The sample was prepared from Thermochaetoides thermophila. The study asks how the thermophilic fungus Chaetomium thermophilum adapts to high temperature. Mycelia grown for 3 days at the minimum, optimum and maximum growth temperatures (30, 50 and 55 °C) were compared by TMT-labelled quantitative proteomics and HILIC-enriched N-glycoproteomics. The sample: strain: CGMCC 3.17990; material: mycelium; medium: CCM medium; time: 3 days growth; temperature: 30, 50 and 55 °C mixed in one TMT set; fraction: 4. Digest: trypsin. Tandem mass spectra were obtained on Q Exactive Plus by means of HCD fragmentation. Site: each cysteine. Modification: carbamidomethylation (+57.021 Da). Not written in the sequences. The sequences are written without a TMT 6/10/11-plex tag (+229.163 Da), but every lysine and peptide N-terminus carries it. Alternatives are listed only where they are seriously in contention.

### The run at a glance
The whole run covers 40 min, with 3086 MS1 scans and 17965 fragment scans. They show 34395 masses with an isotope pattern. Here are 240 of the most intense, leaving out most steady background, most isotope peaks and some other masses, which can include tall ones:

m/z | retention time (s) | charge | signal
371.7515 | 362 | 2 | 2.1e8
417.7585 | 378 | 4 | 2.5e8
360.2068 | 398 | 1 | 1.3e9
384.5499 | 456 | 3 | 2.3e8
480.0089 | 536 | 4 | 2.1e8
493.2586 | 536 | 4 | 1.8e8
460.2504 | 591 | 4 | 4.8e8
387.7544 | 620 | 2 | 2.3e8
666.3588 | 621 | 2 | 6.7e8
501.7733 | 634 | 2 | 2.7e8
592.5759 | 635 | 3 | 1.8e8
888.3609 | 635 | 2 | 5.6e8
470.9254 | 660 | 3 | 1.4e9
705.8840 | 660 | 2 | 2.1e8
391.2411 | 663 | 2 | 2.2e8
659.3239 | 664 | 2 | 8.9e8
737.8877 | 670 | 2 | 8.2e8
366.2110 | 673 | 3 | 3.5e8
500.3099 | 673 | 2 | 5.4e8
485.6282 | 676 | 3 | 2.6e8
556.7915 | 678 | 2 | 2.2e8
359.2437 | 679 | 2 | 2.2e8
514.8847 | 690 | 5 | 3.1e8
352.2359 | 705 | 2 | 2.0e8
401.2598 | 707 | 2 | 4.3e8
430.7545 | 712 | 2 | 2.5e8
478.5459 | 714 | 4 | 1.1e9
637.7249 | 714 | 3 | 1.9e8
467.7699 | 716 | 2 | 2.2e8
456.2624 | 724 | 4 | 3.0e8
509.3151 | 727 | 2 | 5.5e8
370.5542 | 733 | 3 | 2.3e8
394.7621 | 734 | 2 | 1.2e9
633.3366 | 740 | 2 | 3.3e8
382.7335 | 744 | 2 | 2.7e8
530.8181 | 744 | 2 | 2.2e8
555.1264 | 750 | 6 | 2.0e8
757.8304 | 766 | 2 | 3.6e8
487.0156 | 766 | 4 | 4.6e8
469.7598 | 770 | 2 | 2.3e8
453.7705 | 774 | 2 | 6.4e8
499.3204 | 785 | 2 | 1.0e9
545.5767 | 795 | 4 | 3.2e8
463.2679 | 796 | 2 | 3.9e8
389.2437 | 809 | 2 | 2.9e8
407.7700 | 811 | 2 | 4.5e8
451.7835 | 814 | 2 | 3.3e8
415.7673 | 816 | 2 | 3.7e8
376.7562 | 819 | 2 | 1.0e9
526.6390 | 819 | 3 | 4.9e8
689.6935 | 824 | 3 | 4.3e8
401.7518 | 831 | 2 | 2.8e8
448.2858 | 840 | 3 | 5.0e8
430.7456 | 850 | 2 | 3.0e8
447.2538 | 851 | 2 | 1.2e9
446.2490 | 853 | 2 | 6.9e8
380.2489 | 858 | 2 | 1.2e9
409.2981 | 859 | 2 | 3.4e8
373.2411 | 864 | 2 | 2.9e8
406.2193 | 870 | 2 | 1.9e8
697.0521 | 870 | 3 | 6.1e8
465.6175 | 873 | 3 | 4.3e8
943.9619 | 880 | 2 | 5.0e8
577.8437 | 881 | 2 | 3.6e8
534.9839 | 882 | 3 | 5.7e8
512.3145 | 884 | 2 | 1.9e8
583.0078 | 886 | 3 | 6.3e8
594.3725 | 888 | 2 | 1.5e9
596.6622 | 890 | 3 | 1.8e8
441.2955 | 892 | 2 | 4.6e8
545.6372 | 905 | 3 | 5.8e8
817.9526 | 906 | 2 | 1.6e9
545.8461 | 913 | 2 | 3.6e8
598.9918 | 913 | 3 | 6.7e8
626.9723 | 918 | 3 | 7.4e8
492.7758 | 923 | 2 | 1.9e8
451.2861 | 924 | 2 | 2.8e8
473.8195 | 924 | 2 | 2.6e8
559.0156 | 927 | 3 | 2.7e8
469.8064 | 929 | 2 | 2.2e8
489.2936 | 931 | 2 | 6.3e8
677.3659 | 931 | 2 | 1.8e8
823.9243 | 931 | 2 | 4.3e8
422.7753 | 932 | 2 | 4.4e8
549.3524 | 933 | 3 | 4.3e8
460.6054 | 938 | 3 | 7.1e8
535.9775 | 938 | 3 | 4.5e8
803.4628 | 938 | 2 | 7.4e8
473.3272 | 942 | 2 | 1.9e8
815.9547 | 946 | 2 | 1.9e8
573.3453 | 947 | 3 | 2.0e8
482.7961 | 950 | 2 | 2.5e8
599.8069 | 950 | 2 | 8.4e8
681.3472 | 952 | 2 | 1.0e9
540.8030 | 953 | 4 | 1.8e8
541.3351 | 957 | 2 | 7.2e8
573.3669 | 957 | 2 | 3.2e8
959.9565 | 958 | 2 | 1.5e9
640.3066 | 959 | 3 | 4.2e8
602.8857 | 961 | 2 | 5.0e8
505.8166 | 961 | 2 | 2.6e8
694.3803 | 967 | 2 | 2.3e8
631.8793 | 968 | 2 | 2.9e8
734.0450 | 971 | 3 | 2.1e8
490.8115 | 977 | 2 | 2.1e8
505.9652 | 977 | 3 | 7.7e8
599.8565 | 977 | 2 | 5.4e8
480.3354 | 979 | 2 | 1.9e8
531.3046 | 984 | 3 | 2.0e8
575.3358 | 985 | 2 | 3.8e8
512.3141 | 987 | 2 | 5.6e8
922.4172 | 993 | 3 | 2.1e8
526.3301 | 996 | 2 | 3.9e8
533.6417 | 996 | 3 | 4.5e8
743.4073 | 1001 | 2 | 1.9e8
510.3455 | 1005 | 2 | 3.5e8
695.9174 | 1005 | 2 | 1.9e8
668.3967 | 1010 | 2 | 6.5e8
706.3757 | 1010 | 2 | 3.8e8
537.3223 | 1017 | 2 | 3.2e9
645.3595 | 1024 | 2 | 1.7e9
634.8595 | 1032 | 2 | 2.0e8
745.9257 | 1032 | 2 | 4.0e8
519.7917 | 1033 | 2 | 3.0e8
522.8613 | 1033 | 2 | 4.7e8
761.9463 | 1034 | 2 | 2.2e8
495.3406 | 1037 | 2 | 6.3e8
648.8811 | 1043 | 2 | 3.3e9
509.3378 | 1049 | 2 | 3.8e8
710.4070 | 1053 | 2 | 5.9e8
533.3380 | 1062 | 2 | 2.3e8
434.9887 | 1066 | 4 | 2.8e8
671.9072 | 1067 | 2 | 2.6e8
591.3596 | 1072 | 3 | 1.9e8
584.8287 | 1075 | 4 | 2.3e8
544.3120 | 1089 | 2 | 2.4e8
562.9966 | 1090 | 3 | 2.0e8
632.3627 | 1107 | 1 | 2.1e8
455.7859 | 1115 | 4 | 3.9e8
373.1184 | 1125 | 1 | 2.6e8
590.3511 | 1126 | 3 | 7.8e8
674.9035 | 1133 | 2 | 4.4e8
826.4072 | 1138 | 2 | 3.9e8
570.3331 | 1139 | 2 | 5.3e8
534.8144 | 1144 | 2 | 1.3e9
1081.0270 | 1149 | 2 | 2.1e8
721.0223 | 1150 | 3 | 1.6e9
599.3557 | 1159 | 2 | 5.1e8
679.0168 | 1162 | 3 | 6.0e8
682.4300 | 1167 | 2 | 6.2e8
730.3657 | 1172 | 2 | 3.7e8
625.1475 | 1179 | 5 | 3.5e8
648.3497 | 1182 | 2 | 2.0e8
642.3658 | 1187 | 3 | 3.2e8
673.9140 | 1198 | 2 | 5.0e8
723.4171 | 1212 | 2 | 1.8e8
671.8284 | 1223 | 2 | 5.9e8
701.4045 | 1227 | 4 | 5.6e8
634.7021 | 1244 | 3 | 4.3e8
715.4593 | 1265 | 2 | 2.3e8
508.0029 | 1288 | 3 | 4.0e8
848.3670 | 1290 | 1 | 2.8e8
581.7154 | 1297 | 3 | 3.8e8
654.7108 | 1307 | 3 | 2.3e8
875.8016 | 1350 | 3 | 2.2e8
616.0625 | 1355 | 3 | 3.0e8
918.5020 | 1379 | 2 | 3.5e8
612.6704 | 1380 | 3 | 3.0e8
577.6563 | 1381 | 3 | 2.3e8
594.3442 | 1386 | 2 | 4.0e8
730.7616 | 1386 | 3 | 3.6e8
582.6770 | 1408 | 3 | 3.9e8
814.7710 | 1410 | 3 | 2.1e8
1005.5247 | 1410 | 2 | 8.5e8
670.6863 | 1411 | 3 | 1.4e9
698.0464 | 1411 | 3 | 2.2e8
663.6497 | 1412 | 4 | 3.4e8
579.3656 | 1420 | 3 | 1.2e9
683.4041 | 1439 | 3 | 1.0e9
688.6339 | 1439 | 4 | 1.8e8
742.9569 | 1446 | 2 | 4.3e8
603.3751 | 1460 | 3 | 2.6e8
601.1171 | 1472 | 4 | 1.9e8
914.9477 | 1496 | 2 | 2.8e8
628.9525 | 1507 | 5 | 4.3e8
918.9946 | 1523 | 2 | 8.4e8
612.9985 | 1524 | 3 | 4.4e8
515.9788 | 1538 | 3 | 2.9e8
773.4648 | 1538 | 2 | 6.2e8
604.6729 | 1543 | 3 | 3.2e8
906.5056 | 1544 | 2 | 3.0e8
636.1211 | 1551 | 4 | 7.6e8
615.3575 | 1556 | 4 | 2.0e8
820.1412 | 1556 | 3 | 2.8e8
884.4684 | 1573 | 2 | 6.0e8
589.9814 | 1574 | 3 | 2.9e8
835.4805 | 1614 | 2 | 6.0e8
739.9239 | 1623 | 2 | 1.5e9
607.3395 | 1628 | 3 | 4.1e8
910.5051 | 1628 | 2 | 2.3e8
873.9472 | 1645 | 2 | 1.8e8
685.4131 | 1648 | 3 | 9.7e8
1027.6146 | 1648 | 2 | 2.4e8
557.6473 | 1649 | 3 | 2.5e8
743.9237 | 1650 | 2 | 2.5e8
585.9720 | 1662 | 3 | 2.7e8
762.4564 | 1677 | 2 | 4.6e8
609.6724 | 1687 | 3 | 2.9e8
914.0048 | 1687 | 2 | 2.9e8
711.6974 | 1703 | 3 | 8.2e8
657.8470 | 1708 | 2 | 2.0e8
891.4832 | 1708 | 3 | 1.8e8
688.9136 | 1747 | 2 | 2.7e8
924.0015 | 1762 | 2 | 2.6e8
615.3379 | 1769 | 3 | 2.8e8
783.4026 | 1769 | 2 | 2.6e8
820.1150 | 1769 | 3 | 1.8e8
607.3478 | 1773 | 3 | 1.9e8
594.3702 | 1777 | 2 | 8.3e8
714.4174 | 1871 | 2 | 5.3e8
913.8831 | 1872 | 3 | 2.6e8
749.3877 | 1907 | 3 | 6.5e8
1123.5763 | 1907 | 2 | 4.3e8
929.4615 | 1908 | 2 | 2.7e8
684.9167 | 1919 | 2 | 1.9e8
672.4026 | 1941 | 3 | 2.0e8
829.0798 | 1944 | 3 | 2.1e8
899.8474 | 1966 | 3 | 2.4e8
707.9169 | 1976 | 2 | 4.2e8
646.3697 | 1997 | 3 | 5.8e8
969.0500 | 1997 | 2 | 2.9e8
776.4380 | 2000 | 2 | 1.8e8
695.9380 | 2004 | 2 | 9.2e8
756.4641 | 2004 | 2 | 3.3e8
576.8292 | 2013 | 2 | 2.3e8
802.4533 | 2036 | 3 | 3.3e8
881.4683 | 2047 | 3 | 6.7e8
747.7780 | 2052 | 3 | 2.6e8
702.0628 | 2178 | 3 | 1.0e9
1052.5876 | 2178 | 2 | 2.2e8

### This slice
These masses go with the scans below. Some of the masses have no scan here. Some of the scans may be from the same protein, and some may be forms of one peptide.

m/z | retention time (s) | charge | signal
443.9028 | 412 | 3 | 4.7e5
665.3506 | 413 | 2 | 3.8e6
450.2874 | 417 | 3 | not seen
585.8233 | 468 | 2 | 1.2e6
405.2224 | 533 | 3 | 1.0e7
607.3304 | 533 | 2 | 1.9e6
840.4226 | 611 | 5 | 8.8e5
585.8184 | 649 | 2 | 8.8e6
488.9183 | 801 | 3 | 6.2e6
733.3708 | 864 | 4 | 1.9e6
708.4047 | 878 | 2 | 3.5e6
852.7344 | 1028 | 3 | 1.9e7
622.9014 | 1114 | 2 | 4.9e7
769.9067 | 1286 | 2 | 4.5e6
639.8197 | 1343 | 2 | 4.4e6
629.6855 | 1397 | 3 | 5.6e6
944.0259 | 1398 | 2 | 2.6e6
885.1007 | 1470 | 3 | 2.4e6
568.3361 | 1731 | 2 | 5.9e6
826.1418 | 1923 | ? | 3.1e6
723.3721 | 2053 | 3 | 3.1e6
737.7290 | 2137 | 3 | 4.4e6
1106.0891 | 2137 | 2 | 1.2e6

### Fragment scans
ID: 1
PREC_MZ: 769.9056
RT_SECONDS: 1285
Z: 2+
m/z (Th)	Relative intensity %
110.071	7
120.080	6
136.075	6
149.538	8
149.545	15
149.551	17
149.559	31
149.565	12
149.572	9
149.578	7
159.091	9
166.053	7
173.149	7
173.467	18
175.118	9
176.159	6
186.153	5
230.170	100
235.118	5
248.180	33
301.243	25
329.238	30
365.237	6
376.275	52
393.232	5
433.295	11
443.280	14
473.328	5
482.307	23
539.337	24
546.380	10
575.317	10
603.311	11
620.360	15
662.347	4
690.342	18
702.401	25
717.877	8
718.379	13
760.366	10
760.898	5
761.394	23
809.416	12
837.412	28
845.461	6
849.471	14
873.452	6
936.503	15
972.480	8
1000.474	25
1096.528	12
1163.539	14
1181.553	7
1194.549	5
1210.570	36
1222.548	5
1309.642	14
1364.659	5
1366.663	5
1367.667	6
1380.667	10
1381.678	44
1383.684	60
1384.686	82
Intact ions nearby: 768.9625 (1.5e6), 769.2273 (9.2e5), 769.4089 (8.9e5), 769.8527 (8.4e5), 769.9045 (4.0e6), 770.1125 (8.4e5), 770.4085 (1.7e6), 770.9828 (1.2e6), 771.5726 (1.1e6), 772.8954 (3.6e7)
Interpreted peaks:
y1: 376.275
y2: 539.337
y3: 702.401
y4: 849.471
y5: 936.503
y6: 1096.528
y7: 1210.570
b1: 329.238
b2: 443.280
b3: 603.311
b4: 690.342
b5: 837.412
b6: 1000.474
b7: 1163.539
a1: 301.243
a3: 575.317
a4: 662.347
a5: 809.416
a6: 972.480
parent-H2O^2+: 760.898
parent-NH3^2+: 761.394
imm F: 120.080
imm Y: 136.075
intact tag: 230.170
Best match: VNCSFYYK
Posterior probability: 99%

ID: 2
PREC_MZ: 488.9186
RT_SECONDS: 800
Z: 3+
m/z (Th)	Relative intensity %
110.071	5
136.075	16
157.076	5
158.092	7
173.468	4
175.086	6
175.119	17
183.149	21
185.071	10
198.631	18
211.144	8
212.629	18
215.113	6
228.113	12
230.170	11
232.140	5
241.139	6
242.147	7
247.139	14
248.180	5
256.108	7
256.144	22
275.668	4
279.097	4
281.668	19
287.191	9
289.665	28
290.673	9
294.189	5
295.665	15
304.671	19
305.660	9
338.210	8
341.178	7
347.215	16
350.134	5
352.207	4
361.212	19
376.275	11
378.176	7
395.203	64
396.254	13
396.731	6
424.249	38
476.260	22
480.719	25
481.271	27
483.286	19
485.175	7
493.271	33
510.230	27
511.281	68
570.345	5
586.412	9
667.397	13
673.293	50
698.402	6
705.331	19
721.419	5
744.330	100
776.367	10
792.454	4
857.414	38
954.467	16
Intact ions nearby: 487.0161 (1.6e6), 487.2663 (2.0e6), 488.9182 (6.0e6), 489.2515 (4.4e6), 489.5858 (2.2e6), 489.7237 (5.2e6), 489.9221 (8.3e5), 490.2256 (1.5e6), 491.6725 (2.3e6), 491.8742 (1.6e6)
Interpreted peaks:
y1: 175.119
y2: 232.140
y3: 395.203
y4: 510.230
y5: 673.293
y6: 744.330
y7: 857.414
y8: 954.467
b1: 287.191
b2: 424.249
b2^2+: 212.629
b3: 511.281
b3^2+: 256.144
b4^2+: 304.671
b5: 721.419
b5^2+: 361.212
b6: 792.454
b6^2+: 396.731
y1-NH3: 158.092
y2-NH3: 215.113
y3-NH3: 378.176
b3-H2O: 493.271
b3-H2O^2+: 247.139
b4-H2O^2+: 295.665
b5-H2O^2+: 352.207
a2: 396.254
a3: 483.286
internal PL-CO: 183.149
internal PL: 211.144
internal YD: 279.097
internal AYD: 350.134
imm H: 110.071
imm Y: 136.075
intact tag: 230.170
Best match: GHSPLAYDYGR
Posterior probability: 99%

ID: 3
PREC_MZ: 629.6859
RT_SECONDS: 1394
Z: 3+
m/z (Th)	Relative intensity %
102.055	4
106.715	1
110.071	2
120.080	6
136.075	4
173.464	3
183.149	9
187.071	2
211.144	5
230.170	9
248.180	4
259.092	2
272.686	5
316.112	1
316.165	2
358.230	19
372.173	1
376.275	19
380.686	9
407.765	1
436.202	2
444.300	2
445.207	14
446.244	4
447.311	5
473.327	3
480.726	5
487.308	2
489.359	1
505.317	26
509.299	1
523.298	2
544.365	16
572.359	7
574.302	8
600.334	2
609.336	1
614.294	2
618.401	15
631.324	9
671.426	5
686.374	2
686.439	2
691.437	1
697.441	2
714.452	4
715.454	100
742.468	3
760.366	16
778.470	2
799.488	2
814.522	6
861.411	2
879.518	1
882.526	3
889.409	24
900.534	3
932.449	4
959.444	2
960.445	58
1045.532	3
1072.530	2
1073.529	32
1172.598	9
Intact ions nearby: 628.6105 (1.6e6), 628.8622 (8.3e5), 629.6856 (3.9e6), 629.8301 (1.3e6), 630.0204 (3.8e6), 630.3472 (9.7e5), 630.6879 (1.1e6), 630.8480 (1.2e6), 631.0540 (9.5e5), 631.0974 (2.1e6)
Interpreted peaks:
y1: 376.275
y2: 505.317
y3: 618.401
y4: 715.454
y4^2+: 358.230
y5: 814.522
y5^2+: 407.765
b2: 446.244
b3: 574.302
b4: 631.324
b5: 760.366
b6: 889.409
b7: 960.445
b8: 1073.529
b9: 1172.598
y2-H2O: 487.308
y4-H2O: 697.441
b4-NH3: 614.294
a6: 861.411
a7: 932.449
a8: 1045.532
internal PL-CO: 183.149
internal GE: 187.071
internal PL: 211.144
internal EE: 259.092
internal GEE: 316.112
imm E: 102.055
intact tag: 230.170
Best match: TDQGEEALVPLEK
Posterior probability: 99%

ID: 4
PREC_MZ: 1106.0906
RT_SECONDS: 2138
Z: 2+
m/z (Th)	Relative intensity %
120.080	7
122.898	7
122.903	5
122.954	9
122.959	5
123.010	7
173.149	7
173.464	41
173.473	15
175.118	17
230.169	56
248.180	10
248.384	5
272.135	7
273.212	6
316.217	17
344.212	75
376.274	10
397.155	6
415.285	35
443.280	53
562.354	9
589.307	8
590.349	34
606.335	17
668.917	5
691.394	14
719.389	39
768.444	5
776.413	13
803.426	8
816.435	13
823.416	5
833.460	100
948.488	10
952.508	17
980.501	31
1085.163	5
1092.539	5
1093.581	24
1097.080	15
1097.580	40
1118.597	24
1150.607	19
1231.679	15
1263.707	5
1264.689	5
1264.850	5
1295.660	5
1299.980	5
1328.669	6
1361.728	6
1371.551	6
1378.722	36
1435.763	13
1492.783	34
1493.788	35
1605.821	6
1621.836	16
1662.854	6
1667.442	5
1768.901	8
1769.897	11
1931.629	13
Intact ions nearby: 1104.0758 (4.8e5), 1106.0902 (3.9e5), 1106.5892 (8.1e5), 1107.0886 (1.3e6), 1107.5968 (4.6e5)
Interpreted peaks:
y1: 175.118
y5: 606.335
y7: 833.460
y8: 948.488
y10: 1118.597
y11: 1231.679
y13: 1435.763
y15: 1621.836
y16: 1768.901
b1: 344.212
b2: 443.280
b3: 590.349
b4: 719.389
b5: 776.413
b7: 980.501
b8: 1093.581
b9: 1150.607
b11: 1378.722
b14: 1662.854
y2-NH3: 272.135
y5-NH3: 589.307
y7-NH3: 816.435
y12-NH3: 1361.728
a1: 316.217
a2: 415.285
a3: 562.354
a4: 691.394
a7: 952.508
parent-H2O^2+: 1097.080
parent-NH3^2+: 1097.580
imm F: 120.080
intact tag: 230.169
y16 isotope: 1769.897
Best match: NVFEGGFLGLDNIGLFNR
Posterior probability: 99%

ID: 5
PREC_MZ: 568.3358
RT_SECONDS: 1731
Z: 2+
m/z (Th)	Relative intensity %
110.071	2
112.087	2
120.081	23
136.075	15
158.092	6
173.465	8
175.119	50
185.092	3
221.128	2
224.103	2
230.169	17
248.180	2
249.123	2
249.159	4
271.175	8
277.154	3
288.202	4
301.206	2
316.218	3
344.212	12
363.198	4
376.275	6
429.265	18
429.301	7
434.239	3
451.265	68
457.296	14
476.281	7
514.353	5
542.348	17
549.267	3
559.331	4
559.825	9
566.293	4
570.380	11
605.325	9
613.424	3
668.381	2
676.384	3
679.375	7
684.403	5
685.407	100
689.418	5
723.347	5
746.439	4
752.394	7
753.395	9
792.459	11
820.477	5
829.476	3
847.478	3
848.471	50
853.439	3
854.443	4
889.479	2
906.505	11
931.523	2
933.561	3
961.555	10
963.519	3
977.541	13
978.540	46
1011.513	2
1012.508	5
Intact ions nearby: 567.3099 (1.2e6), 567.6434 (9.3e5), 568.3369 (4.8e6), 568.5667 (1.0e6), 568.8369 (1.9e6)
Interpreted peaks:
y1: 175.119
y2: 288.202
y3: 451.265
y4: 566.293
y5: 679.375
y6: 792.459
b1: 344.212
b2: 457.296
b3: 570.380
b4: 685.407
b5: 848.471
b6: 961.555
y1-NH3: 158.092
y2-NH3: 271.175
y3-NH3: 434.239
y4-NH3: 549.267
b4-NH3: 668.381
a1: 316.218
a2: 429.301
a5: 820.477
a6: 933.561
parent-H2O^2+: 559.331
parent-NH3^2+: 559.825
internal YI-CO: 249.159
internal YI: 277.154
imm R-NH3: 112.087
imm Y: 136.075
intact tag: 230.169
Best match: NILDYIR
Posterior probability: 99%
Apparently also in the isolation window: AQIFGTTFEITSR/3 at m/z 567.31, with y3 363.198, b2 429.265, y4 476.281, b3 542.348, y5 605.325, b4 689.418, b5 746.439, y6 752.394, y7 853.439, y9 1011.513

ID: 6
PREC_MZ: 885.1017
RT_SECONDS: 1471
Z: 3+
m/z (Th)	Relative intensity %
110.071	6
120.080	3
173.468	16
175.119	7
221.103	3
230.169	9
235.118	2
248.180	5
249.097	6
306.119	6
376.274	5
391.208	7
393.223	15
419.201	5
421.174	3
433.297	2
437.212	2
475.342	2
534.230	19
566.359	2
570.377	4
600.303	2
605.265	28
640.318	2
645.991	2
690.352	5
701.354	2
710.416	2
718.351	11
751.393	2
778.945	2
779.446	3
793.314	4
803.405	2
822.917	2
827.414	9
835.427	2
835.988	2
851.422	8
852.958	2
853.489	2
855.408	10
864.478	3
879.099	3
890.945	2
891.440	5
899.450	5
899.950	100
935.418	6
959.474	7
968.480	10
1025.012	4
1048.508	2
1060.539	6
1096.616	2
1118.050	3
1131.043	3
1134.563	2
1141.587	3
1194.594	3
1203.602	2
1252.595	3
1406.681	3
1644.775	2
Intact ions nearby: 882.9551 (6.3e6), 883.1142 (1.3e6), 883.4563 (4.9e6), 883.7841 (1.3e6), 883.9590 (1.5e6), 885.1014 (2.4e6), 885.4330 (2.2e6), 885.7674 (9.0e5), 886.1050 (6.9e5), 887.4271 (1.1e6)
Interpreted peaks: none made
Best match: no reliable match

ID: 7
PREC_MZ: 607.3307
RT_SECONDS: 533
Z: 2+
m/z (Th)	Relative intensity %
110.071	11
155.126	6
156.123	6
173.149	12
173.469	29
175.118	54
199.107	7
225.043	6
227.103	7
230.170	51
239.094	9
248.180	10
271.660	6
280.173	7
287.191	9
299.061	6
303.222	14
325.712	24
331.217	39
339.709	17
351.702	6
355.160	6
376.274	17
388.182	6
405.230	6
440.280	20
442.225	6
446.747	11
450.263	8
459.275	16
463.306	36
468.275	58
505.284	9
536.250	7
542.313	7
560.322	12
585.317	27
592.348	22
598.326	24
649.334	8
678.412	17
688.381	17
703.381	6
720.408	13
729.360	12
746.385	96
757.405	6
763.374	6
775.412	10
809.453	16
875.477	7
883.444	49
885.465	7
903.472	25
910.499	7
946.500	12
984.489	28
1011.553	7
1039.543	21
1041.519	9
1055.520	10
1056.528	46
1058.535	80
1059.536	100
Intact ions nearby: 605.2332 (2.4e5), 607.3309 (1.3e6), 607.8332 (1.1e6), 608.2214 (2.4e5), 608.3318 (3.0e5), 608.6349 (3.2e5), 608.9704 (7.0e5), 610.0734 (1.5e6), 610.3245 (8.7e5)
Interpreted peaks:
y1: 175.118
y4: 536.250
y5: 649.334
y6: 746.385
y7: 883.444
y7^2+: 442.225
b1: 331.217
b2: 468.275
b4: 678.412
b4^2+: 339.709
b5: 809.453
b5^2+: 405.230
b6: 910.499
b7: 1039.543
y3-NH3: 388.182
y6-NH3: 729.360
b2-H2O: 450.263
b6-H2O^2+: 446.747
a1: 303.222
a2: 440.280
a7: 1011.553
parent-H2O^2+: 598.326
imm H: 110.071
intact tag: 230.170
Best match: THPLMTER
Posterior probability: 99%

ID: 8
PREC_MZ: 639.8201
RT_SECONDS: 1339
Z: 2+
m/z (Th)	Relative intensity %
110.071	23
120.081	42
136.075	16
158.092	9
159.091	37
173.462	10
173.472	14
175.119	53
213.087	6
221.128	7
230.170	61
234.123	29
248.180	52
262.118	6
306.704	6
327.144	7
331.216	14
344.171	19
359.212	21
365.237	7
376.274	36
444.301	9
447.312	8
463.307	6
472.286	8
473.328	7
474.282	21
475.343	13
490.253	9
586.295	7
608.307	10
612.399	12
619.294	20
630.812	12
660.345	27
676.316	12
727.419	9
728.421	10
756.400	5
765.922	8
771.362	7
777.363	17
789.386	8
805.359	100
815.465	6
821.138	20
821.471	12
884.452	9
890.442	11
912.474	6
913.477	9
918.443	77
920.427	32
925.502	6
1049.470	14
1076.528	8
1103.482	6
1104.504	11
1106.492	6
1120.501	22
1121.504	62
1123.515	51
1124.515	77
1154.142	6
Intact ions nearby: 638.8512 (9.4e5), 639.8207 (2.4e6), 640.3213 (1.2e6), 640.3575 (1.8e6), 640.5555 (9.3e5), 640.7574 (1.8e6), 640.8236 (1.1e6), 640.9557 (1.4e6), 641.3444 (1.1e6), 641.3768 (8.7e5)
Interpreted peaks:
y1: 175.119
y3: 474.282
y5: 660.345
y6: 789.386
y7: 920.427
b1: 359.212
b2: 490.253
b3: 619.294
b4: 676.316
b5: 805.359
b6: 918.443
y1-NH3: 158.092
y2-NH3: 344.171
y4-NH3: 586.295
a1: 331.216
a5: 777.363
a6: 890.442
parent-H2O^2+: 630.812
imm W: 159.091
intact tag: 230.170
Best match: EMEGELWR
Posterior probability: 99%

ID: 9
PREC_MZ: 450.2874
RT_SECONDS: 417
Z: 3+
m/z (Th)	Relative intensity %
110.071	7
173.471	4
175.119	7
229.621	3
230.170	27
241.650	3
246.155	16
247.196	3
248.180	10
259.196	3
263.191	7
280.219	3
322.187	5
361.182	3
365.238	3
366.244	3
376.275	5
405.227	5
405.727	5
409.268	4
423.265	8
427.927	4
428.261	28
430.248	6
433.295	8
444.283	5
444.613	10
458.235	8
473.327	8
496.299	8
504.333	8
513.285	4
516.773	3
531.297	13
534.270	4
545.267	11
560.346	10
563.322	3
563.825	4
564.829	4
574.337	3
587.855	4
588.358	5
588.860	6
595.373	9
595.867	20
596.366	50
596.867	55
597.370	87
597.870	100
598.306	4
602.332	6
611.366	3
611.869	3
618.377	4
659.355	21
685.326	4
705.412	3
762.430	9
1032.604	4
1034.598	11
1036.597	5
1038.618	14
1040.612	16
Interpreted peaks:
y1: 376.275
y2: 433.295
y3: 504.333
y4: 618.377
y5: 705.412
y6: 762.430
b3^2+: 366.244
b4^2+: 423.265
parent-H2O^3+: 444.283
parent-NH3^3+: 444.613
intact tag: 230.170
Best match: KGSNAGK
Posterior probability: 90%

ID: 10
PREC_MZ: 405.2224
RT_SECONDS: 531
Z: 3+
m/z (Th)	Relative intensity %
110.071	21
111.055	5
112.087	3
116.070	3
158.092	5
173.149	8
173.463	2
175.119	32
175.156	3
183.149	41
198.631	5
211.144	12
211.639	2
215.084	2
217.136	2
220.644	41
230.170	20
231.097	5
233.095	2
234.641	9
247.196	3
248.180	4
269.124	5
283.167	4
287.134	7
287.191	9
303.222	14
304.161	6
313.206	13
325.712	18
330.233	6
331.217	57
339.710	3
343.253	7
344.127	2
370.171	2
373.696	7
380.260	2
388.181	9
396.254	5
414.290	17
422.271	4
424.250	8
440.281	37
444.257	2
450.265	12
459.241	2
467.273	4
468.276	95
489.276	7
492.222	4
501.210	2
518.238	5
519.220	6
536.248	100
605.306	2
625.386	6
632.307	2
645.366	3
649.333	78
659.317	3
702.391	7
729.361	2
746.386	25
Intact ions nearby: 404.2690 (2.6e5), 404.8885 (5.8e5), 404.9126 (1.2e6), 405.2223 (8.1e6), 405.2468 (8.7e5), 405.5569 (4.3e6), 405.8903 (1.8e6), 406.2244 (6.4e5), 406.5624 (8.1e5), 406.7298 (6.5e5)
Same neutral mass as scan 7, at another charge and at about the same time. Shared peaks include scan 7's b1, b2, b4^2+, y1, y4, y5 and y6.
Interpreted peaks:
y1: 175.119
y2: 304.161
y4: 536.248
y5: 649.333
y6: 746.386
y6^2+: 373.696
b1: 331.217
b2: 468.276
b2^2+: 234.641
b3^2+: 283.167
b4^2+: 339.710
y1-NH3: 158.092
y2-NH3: 287.134
y3-NH3: 388.181
y4-H2O: 518.238
y4-NH3: 519.220
y5-NH3: 632.307
y6-NH3: 729.361
b2-H2O: 450.265
a1: 303.222
a2: 440.281
internal PL-CO: 183.149
internal PL: 211.144
internal MT-H2O: 215.084
internal TE: 231.097
internal MT: 233.095
imm H: 110.071
imm R-NH3: 112.087
intact tag: 230.170
Best match: THPLMTER
Posterior probability: 99%

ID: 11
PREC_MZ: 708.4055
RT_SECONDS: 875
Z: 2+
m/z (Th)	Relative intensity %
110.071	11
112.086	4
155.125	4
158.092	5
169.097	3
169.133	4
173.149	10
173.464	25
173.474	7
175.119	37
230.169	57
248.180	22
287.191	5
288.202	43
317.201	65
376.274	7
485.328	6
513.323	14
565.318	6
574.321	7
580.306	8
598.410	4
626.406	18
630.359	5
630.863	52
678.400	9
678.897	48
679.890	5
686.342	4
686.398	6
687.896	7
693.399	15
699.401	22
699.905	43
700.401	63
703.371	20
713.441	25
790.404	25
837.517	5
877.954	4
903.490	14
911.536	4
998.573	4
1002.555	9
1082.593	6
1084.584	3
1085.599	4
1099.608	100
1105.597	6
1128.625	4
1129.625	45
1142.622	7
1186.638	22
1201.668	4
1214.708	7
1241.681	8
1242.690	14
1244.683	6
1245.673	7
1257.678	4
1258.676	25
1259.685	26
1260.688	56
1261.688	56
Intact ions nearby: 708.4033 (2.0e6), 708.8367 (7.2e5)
Interpreted peaks:
y1: 175.119
y7: 703.371
y8: 790.404
y9: 903.490
y10: 1002.555
y11: 1099.608
b1: 317.201
b3: 513.323
b4: 626.406
b5: 713.441
b7: 911.536
b8: 998.573
b9: 1085.599
b10: 1142.622
b11: 1241.681
y1-NH3: 158.092
y7-NH3: 686.342
a3: 485.328
a4: 598.410
parent-H2O^2+: 699.401
imm R-NH3: 112.086
intact tag: 230.169
Best match: SPVLSPTSSGVR
Posterior probability: 99%

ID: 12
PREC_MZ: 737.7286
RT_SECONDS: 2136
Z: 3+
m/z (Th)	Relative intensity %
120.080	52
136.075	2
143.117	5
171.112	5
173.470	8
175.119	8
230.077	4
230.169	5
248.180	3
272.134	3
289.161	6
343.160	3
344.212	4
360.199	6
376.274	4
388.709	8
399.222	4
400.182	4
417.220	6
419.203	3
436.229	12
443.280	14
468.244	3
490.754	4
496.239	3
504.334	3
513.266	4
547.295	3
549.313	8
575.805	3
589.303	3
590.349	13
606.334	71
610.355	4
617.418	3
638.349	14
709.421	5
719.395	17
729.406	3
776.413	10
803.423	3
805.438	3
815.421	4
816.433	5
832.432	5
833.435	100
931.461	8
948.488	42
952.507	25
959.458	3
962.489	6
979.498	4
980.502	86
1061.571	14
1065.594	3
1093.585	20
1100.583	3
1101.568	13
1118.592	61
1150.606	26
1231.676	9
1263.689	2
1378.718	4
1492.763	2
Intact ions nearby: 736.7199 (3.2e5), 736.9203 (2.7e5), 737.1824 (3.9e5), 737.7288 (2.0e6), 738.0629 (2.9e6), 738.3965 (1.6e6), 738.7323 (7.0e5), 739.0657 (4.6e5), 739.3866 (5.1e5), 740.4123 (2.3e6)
Same neutral mass as scan 4, at another charge and at about the same time. The peaks in common include that scan's b8, b9, b11, y1, y5, y8, y10 and y11.
Interpreted peaks:
y1: 175.119
y2: 289.161
y3: 436.229
y4: 549.313
y5: 606.334
y8: 948.488
y9: 1061.571
y10: 1118.592
y11: 1231.676
b1: 344.212
b2: 443.280
b3: 590.349
b4: 719.395
b5: 776.413
b6: 833.435
b7: 980.502
b8: 1093.585
b9: 1150.606
b10: 1263.689
b11: 1378.718
b12: 1492.763
y2-NH3: 272.134
y3-NH3: 419.203
y5-NH3: 589.303
y7-NH3: 816.433
y8-NH3: 931.461
y10-H2O: 1100.583
y10-NH3: 1101.568
b6-H2O: 815.421
b7-H2O: 962.489
a6: 805.438
a7: 952.507
a8: 1065.594
internal LG-CO: 143.117
internal LG: 171.112
internal DN: 230.077
internal LDN: 343.160
internal LGLD: 399.222
internal GLDN: 400.182
imm F: 120.080
intact tag: 230.169
Best match: NVFEGGFLGLDNIGLFNR
Posterior probability: 99%

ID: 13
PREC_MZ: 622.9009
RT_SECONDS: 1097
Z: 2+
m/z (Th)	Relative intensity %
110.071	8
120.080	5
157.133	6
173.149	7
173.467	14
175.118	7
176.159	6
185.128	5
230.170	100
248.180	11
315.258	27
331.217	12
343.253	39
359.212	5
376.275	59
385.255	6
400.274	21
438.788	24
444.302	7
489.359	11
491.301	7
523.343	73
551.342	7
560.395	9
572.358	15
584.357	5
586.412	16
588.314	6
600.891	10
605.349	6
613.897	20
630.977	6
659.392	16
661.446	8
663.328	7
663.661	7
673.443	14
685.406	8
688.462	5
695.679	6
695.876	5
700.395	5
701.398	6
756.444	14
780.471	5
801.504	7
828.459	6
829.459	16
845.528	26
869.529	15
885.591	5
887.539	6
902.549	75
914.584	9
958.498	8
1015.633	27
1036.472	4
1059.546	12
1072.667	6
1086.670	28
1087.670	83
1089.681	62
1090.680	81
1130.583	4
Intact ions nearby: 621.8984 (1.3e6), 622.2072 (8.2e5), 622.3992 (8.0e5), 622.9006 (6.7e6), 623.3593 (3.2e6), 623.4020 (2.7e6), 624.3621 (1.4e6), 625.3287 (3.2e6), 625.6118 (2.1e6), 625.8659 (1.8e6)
Interpreted peaks:
y1: 376.275
y2: 489.359
y3: 560.395
y4: 661.446
y6: 845.528
y7: 902.549
b1: 343.253
b2: 400.274
b4: 584.357
b5: 685.406
b6: 756.444
b7: 869.529
a1: 315.258
parent-H2O^2+: 613.897
intact tag: 230.170
Best match: IGPSTALK
Posterior probability: 85%

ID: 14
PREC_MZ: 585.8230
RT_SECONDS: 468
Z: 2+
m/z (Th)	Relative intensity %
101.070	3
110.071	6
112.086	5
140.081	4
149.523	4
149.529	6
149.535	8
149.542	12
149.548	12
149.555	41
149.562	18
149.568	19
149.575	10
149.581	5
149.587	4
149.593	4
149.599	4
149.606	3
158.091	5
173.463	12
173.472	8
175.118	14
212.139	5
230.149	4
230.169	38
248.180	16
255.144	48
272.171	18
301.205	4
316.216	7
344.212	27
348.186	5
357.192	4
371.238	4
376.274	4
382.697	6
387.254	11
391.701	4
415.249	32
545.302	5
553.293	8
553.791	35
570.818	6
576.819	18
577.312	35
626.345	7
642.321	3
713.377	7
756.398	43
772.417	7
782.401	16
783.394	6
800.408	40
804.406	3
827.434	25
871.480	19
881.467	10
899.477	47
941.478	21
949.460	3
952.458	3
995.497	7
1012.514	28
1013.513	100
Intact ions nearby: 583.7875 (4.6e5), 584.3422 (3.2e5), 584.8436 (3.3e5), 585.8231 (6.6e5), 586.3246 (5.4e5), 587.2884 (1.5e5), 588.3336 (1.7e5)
Interpreted peaks:
y1: 175.118
y2: 272.171
y3: 371.238
y5: 545.302
y7: 756.398
y8: 827.434
b1: 344.212
b2: 415.249
b4: 626.345
b5: 713.377
b6: 800.408
b7: 899.477
y1-NH3: 158.091
y2-NH3: 255.144
y6-NH3: 642.321
b6-H2O: 782.401
b7-H2O: 881.467
a1: 316.216
a2: 387.254
a6: 772.417
a7: 871.480
parent-H2O^2+: 576.819
parent-NH3^2+: 577.312
imm R-NH3: 112.086
intact tag: 230.169
Best match: NAPNSSVPR
Posterior probability: 99%

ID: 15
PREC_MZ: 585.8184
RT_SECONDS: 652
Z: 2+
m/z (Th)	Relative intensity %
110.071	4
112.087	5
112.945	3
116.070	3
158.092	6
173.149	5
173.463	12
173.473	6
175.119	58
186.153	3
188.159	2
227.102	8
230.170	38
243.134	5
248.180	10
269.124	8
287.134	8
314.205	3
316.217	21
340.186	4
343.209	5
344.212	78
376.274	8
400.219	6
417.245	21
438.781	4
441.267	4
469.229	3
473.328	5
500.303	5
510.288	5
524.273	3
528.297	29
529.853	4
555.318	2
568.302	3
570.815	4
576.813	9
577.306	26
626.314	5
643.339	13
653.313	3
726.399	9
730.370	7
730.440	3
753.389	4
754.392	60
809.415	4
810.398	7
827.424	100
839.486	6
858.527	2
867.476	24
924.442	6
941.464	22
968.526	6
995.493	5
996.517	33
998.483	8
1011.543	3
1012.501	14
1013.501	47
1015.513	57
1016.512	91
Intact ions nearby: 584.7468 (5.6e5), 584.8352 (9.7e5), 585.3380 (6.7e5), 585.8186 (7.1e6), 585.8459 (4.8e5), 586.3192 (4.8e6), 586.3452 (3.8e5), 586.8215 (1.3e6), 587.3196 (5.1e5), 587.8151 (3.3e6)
Interpreted peaks:
y1: 175.119
y3: 417.245
y5: 643.339
y6: 730.370
y7: 827.424
b1: 344.212
b2: 441.267
b3: 528.297
b5: 754.392
b6: 867.476
b7: 996.517
y1-NH3: 158.092
y2-NH3: 287.134
y3-NH3: 400.219
y5-NH3: 626.314
y7-H2O: 809.415
y7-NH3: 810.398
b3-H2O: 510.288
a1: 316.217
a3: 500.303
a5: 726.399
a6: 839.486
a7: 968.526
parent-H2O^2+: 576.813
parent-NH3^2+: 577.306
internal PE: 227.102
internal EL: 243.134
internal PEL: 340.186
internal PELE: 469.229
internal PSPEL: 524.273
internal PSPELE: 653.313
imm R-NH3: 112.087
intact tag: 230.170
Best match: NPSPELER
Posterior probability: 99%

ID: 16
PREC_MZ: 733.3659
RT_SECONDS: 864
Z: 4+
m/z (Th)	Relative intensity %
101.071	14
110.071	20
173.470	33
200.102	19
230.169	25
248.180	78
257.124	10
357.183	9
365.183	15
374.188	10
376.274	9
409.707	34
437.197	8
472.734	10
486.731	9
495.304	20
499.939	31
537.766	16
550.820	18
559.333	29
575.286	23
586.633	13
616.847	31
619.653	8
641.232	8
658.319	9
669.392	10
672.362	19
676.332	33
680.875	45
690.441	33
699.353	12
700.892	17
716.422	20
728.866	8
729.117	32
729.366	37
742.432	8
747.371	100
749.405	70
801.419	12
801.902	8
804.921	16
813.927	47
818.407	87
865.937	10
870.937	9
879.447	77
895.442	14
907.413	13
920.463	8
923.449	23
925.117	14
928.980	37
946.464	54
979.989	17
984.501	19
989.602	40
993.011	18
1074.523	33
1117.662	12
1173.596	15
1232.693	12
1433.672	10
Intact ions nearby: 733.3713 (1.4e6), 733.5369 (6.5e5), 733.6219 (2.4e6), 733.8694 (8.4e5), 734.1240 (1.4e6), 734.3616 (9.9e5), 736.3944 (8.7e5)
Interpreted peaks:
y1: 376.274
y9^2+: 801.419
y10^2+: 865.937
y11^2+: 923.449
y12^2+: 979.989
b4^2+: 357.183
b5^2+: 437.197
b6^2+: 486.731
imm Q: 101.071
imm H: 110.071
intact tag: 230.169
Best match: QAHM[Oxidation]CVLN[Deamidated]ESCEEEAYKK
Posterior probability: 30%
Competing matches: QAHM[Oxidation]CVLNESCEEEAYKK as its M+1 isotope (25%)

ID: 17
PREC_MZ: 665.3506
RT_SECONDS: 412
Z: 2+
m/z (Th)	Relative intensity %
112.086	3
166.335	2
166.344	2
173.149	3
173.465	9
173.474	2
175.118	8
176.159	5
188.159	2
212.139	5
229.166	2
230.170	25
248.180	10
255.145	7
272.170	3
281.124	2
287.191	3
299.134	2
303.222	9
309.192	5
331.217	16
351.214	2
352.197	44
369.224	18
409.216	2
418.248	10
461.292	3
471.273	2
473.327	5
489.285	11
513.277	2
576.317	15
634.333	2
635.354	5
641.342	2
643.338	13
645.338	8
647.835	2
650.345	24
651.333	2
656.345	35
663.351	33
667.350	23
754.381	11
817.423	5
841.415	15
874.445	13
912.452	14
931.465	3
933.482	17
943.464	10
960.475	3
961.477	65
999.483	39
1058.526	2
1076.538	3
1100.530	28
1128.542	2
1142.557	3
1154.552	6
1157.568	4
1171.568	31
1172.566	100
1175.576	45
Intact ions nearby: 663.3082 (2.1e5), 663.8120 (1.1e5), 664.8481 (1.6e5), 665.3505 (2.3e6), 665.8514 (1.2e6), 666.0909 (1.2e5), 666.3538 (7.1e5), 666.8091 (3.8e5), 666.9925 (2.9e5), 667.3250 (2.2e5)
Interpreted peaks:
y1: 175.118
y2: 272.170
y3: 369.224
y5: 513.277
y7: 667.350
y8: 754.381
y9: 841.415
y10: 912.452
y11: 999.483
b1: 331.217
b2: 418.248
b3: 489.285
b4: 576.317
b5: 663.351
b7: 817.423
b8: 874.445
b9: 961.477
b10: 1058.526
y2-NH3: 255.145
y3-H2O: 351.214
y3-NH3: 352.197
b3-H2O: 471.273
b5-H2O: 645.338
b9-H2O: 943.464
a1: 303.222
a3: 461.292
a5: 635.354
a9: 933.482
parent-H2O^2+: 656.345
internal SPGG: 299.134
imm R-NH3: 112.086
intact tag: 230.170
Best match: TSASSPGGSPPR
Posterior probability: 99%

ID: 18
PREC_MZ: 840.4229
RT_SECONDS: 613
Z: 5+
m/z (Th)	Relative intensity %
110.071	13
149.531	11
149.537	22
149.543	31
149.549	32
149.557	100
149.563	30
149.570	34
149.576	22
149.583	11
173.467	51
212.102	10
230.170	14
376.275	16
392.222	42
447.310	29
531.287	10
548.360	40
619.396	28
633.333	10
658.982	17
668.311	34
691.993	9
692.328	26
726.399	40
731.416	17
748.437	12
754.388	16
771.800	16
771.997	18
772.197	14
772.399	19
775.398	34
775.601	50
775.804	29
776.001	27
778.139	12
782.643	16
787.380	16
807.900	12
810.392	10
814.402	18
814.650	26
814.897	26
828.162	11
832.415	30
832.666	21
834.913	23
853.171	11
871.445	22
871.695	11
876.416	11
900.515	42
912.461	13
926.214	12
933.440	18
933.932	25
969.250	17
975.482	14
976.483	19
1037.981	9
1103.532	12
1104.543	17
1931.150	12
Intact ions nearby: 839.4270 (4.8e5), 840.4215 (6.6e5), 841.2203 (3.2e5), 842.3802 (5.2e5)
Interpreted peaks: none made
Best match: not identified

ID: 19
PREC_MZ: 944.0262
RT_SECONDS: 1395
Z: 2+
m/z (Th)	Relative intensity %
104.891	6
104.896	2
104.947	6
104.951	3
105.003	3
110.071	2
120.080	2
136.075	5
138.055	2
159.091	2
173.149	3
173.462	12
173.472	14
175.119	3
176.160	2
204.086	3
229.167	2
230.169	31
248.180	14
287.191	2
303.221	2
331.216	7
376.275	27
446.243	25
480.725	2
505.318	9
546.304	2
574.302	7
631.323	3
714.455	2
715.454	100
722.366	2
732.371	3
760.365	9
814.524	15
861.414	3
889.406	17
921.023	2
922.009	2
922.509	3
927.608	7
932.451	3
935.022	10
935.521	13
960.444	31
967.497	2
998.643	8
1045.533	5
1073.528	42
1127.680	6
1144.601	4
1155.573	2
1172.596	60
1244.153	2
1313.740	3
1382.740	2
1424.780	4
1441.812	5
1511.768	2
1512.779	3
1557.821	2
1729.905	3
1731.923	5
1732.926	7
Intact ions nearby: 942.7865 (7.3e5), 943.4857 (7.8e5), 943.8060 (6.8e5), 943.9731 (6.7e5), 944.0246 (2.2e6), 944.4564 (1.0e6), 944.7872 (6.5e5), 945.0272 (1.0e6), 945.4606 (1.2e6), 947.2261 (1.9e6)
Same neutral mass as scan 3, in a different charge state and at about the same time. Recurring here: that scan's b6, b7, b8, b9, y1, y2, y4 and y5.
Interpreted peaks:
y1: 376.275
y2: 505.318
y4: 715.454
y5: 814.524
y6: 927.608
y7: 998.643
y8: 1127.680
y10: 1313.740
y11: 1441.812
b1: 331.216
b2: 446.243
b3: 574.302
b4: 631.323
b5: 760.365
b6: 889.406
b7: 960.444
b8: 1073.528
b9: 1172.596
b11: 1382.740
b12: 1511.768
y11-NH3: 1424.780
b9-NH3: 1155.573
a1: 303.221
a3: 546.304
a5: 732.371
a6: 861.414
a7: 932.451
a8: 1045.533
a9: 1144.601
parent-H2O^2+: 935.022
parent-NH3^2+: 935.521
intact tag: 230.169
b12 isotope: 1512.779
Best match: TDQGEEALVPLEK
Posterior probability: 99%

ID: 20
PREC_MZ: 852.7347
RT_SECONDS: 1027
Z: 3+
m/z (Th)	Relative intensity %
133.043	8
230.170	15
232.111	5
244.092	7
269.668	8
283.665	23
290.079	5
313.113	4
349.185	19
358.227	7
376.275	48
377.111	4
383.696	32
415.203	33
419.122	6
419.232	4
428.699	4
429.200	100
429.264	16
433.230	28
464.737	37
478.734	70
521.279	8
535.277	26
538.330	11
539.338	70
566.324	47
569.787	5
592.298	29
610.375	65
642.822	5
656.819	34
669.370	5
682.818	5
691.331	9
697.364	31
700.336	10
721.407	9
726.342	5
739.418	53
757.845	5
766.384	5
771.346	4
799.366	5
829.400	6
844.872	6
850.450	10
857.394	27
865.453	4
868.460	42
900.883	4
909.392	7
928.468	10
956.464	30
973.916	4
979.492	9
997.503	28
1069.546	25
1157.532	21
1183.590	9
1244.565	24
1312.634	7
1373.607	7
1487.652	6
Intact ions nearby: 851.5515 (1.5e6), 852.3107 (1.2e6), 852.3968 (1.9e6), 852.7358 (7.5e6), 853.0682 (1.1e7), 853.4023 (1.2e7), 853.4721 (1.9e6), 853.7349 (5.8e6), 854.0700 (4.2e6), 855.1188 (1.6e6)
Interpreted peaks:
y1: 376.275
y2: 539.338
y3: 610.375
y4: 739.418
y5: 868.460
y6: 997.503
y7: 1157.532
y8: 1244.565
y9: 1373.607
y10: 1487.652
b1: 358.227
b2: 429.264
b3: 566.324
b3^2+: 283.665
b4: 697.364
b4^2+: 349.185
b5: 857.394
b5^2+: 429.200
b6: 956.464
b6^2+: 478.734
b7: 1069.546
b7^2+: 535.277
b8: 1183.590
b8^2+: 592.298
b9: 1312.634
b9^2+: 656.819
b10^2+: 700.336
b12^2+: 844.872
b13^2+: 909.392
b14^2+: 973.916
y4-H2O: 721.407
y5-H2O: 850.450
y6-H2O: 979.492
b10-H2O^2+: 691.331
b11-H2O^2+: 771.346
b13-NH3^2+: 900.883
a3: 538.330
a4: 669.370
a5: 829.400
a6: 928.468
internal NE: 244.092
internal CE: 290.079
internal ESC: 377.111
internal CEE: 419.122
imm C(cam): 133.043
intact tag: 230.170
Best match: QAHMCVLNESCEEEAYK
Posterior probability: 99%

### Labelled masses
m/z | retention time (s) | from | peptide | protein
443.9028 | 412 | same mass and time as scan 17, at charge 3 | TSASSPGGSPPR | Uncharacterized protein (G0RYE4)
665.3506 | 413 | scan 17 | TSASSPGGSPPR | Uncharacterized protein (G0RYE4)
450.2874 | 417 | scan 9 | KGSNAGK | tRNA (adenine(58)-N(1))-methyltransferase non-catalytic subunit TRM6 (G0S3F1)
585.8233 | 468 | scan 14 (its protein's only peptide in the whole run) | NAPNSSVPR | J domain-containing protein (G0SH18) (rests on one peptide)
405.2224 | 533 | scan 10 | THPLMTER | tRNA (adenine(58)-N(1))-methyltransferase non-catalytic subunit TRM6 (G0S3F1)
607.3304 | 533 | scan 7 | THPLMTER | tRNA (adenine(58)-N(1))-methyltransferase non-catalytic subunit TRM6 (G0S3F1)
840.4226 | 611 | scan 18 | not assigned | -
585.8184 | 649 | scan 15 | NPSPELER | Putative splicing factor (G0SC69)
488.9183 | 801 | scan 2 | GHSPLAYDYGR | Uncharacterized protein (G0RYE4)
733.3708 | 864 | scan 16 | QAHM[Oxidation]CVLN[Deamidated]ESCEEEAYKK (only a guess) | 40S ribosomal protein S12 (G0SHH9), if the peptide is right
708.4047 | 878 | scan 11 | SPVLSPTSSGVR | Mannosyl-oligosaccharide glucosidase (G0RY98)
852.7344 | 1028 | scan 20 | QAHMCVLNESCEEEAYK | 40S ribosomal protein S12 (G0SHH9)
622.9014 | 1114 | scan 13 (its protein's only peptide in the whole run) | IGPSTALK | Flap endonuclease 1 (G0S2B5) (rests on one peptide)
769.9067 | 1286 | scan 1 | VNCSFYYK | Putative splicing factor (G0SC69)
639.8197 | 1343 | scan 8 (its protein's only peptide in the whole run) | EMEGELWR | MED11 (rests on one peptide)
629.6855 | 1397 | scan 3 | TDQGEEALVPLEK | tRNA (adenine(58)-N(1))-methyltransferase non-catalytic subunit TRM6 (G0S3F1)
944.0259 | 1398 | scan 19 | TDQGEEALVPLEK | tRNA (adenine(58)-N(1))-methyltransferase non-catalytic subunit TRM6 (G0S3F1)
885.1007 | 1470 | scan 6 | not assigned | -
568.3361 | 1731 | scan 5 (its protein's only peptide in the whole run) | NILDYIR | Protein arginine methyltransferase NDUFAF7 (G0SF57) (rests on one peptide)
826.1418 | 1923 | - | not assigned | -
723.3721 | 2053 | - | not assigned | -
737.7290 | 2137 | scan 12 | NVFEGGFLGLDNIGLFNR | Mannosyl-oligosaccharide glucosidase (G0RY98)
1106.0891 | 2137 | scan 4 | NVFEGGFLGLDNIGLFNR | Mannosyl-oligosaccharide glucosidase (G0RY98)

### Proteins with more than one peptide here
- Scans 1 and 15: 2 peptides of Putative splicing factor (CTHT_0056140, G0SC69, Chaetomium thermophilum). These scans cover residues 16-23 and 169-176 of its 209 residues.
- Scans 2 and 17: 2 peptides of Uncharacterized protein (CTHT_0006400, G0RYE4, Chaetomium thermophilum). These scans cover residues 235-245 and 307-318 of its 424 residues.
- Scans 3, 7, 9, 10 and 19: 3 peptides of tRNA (adenine(58)-N(1))-methyltransferase non-catalytic subunit TRM6 (CTHT_0020790, G0S3F1, Chaetomium thermophilum). These scans cover residues 153-159, 251-263 and 566-573 of its 622 residues.
- Scans 4, 11 and 12: 2 peptides of Mannosyl-oligosaccharide glucosidase (CTHT_0005930, G0RY98, Chaetomium thermophilum). These scans cover residues 569-586 and 965-976 of its 1096 residues.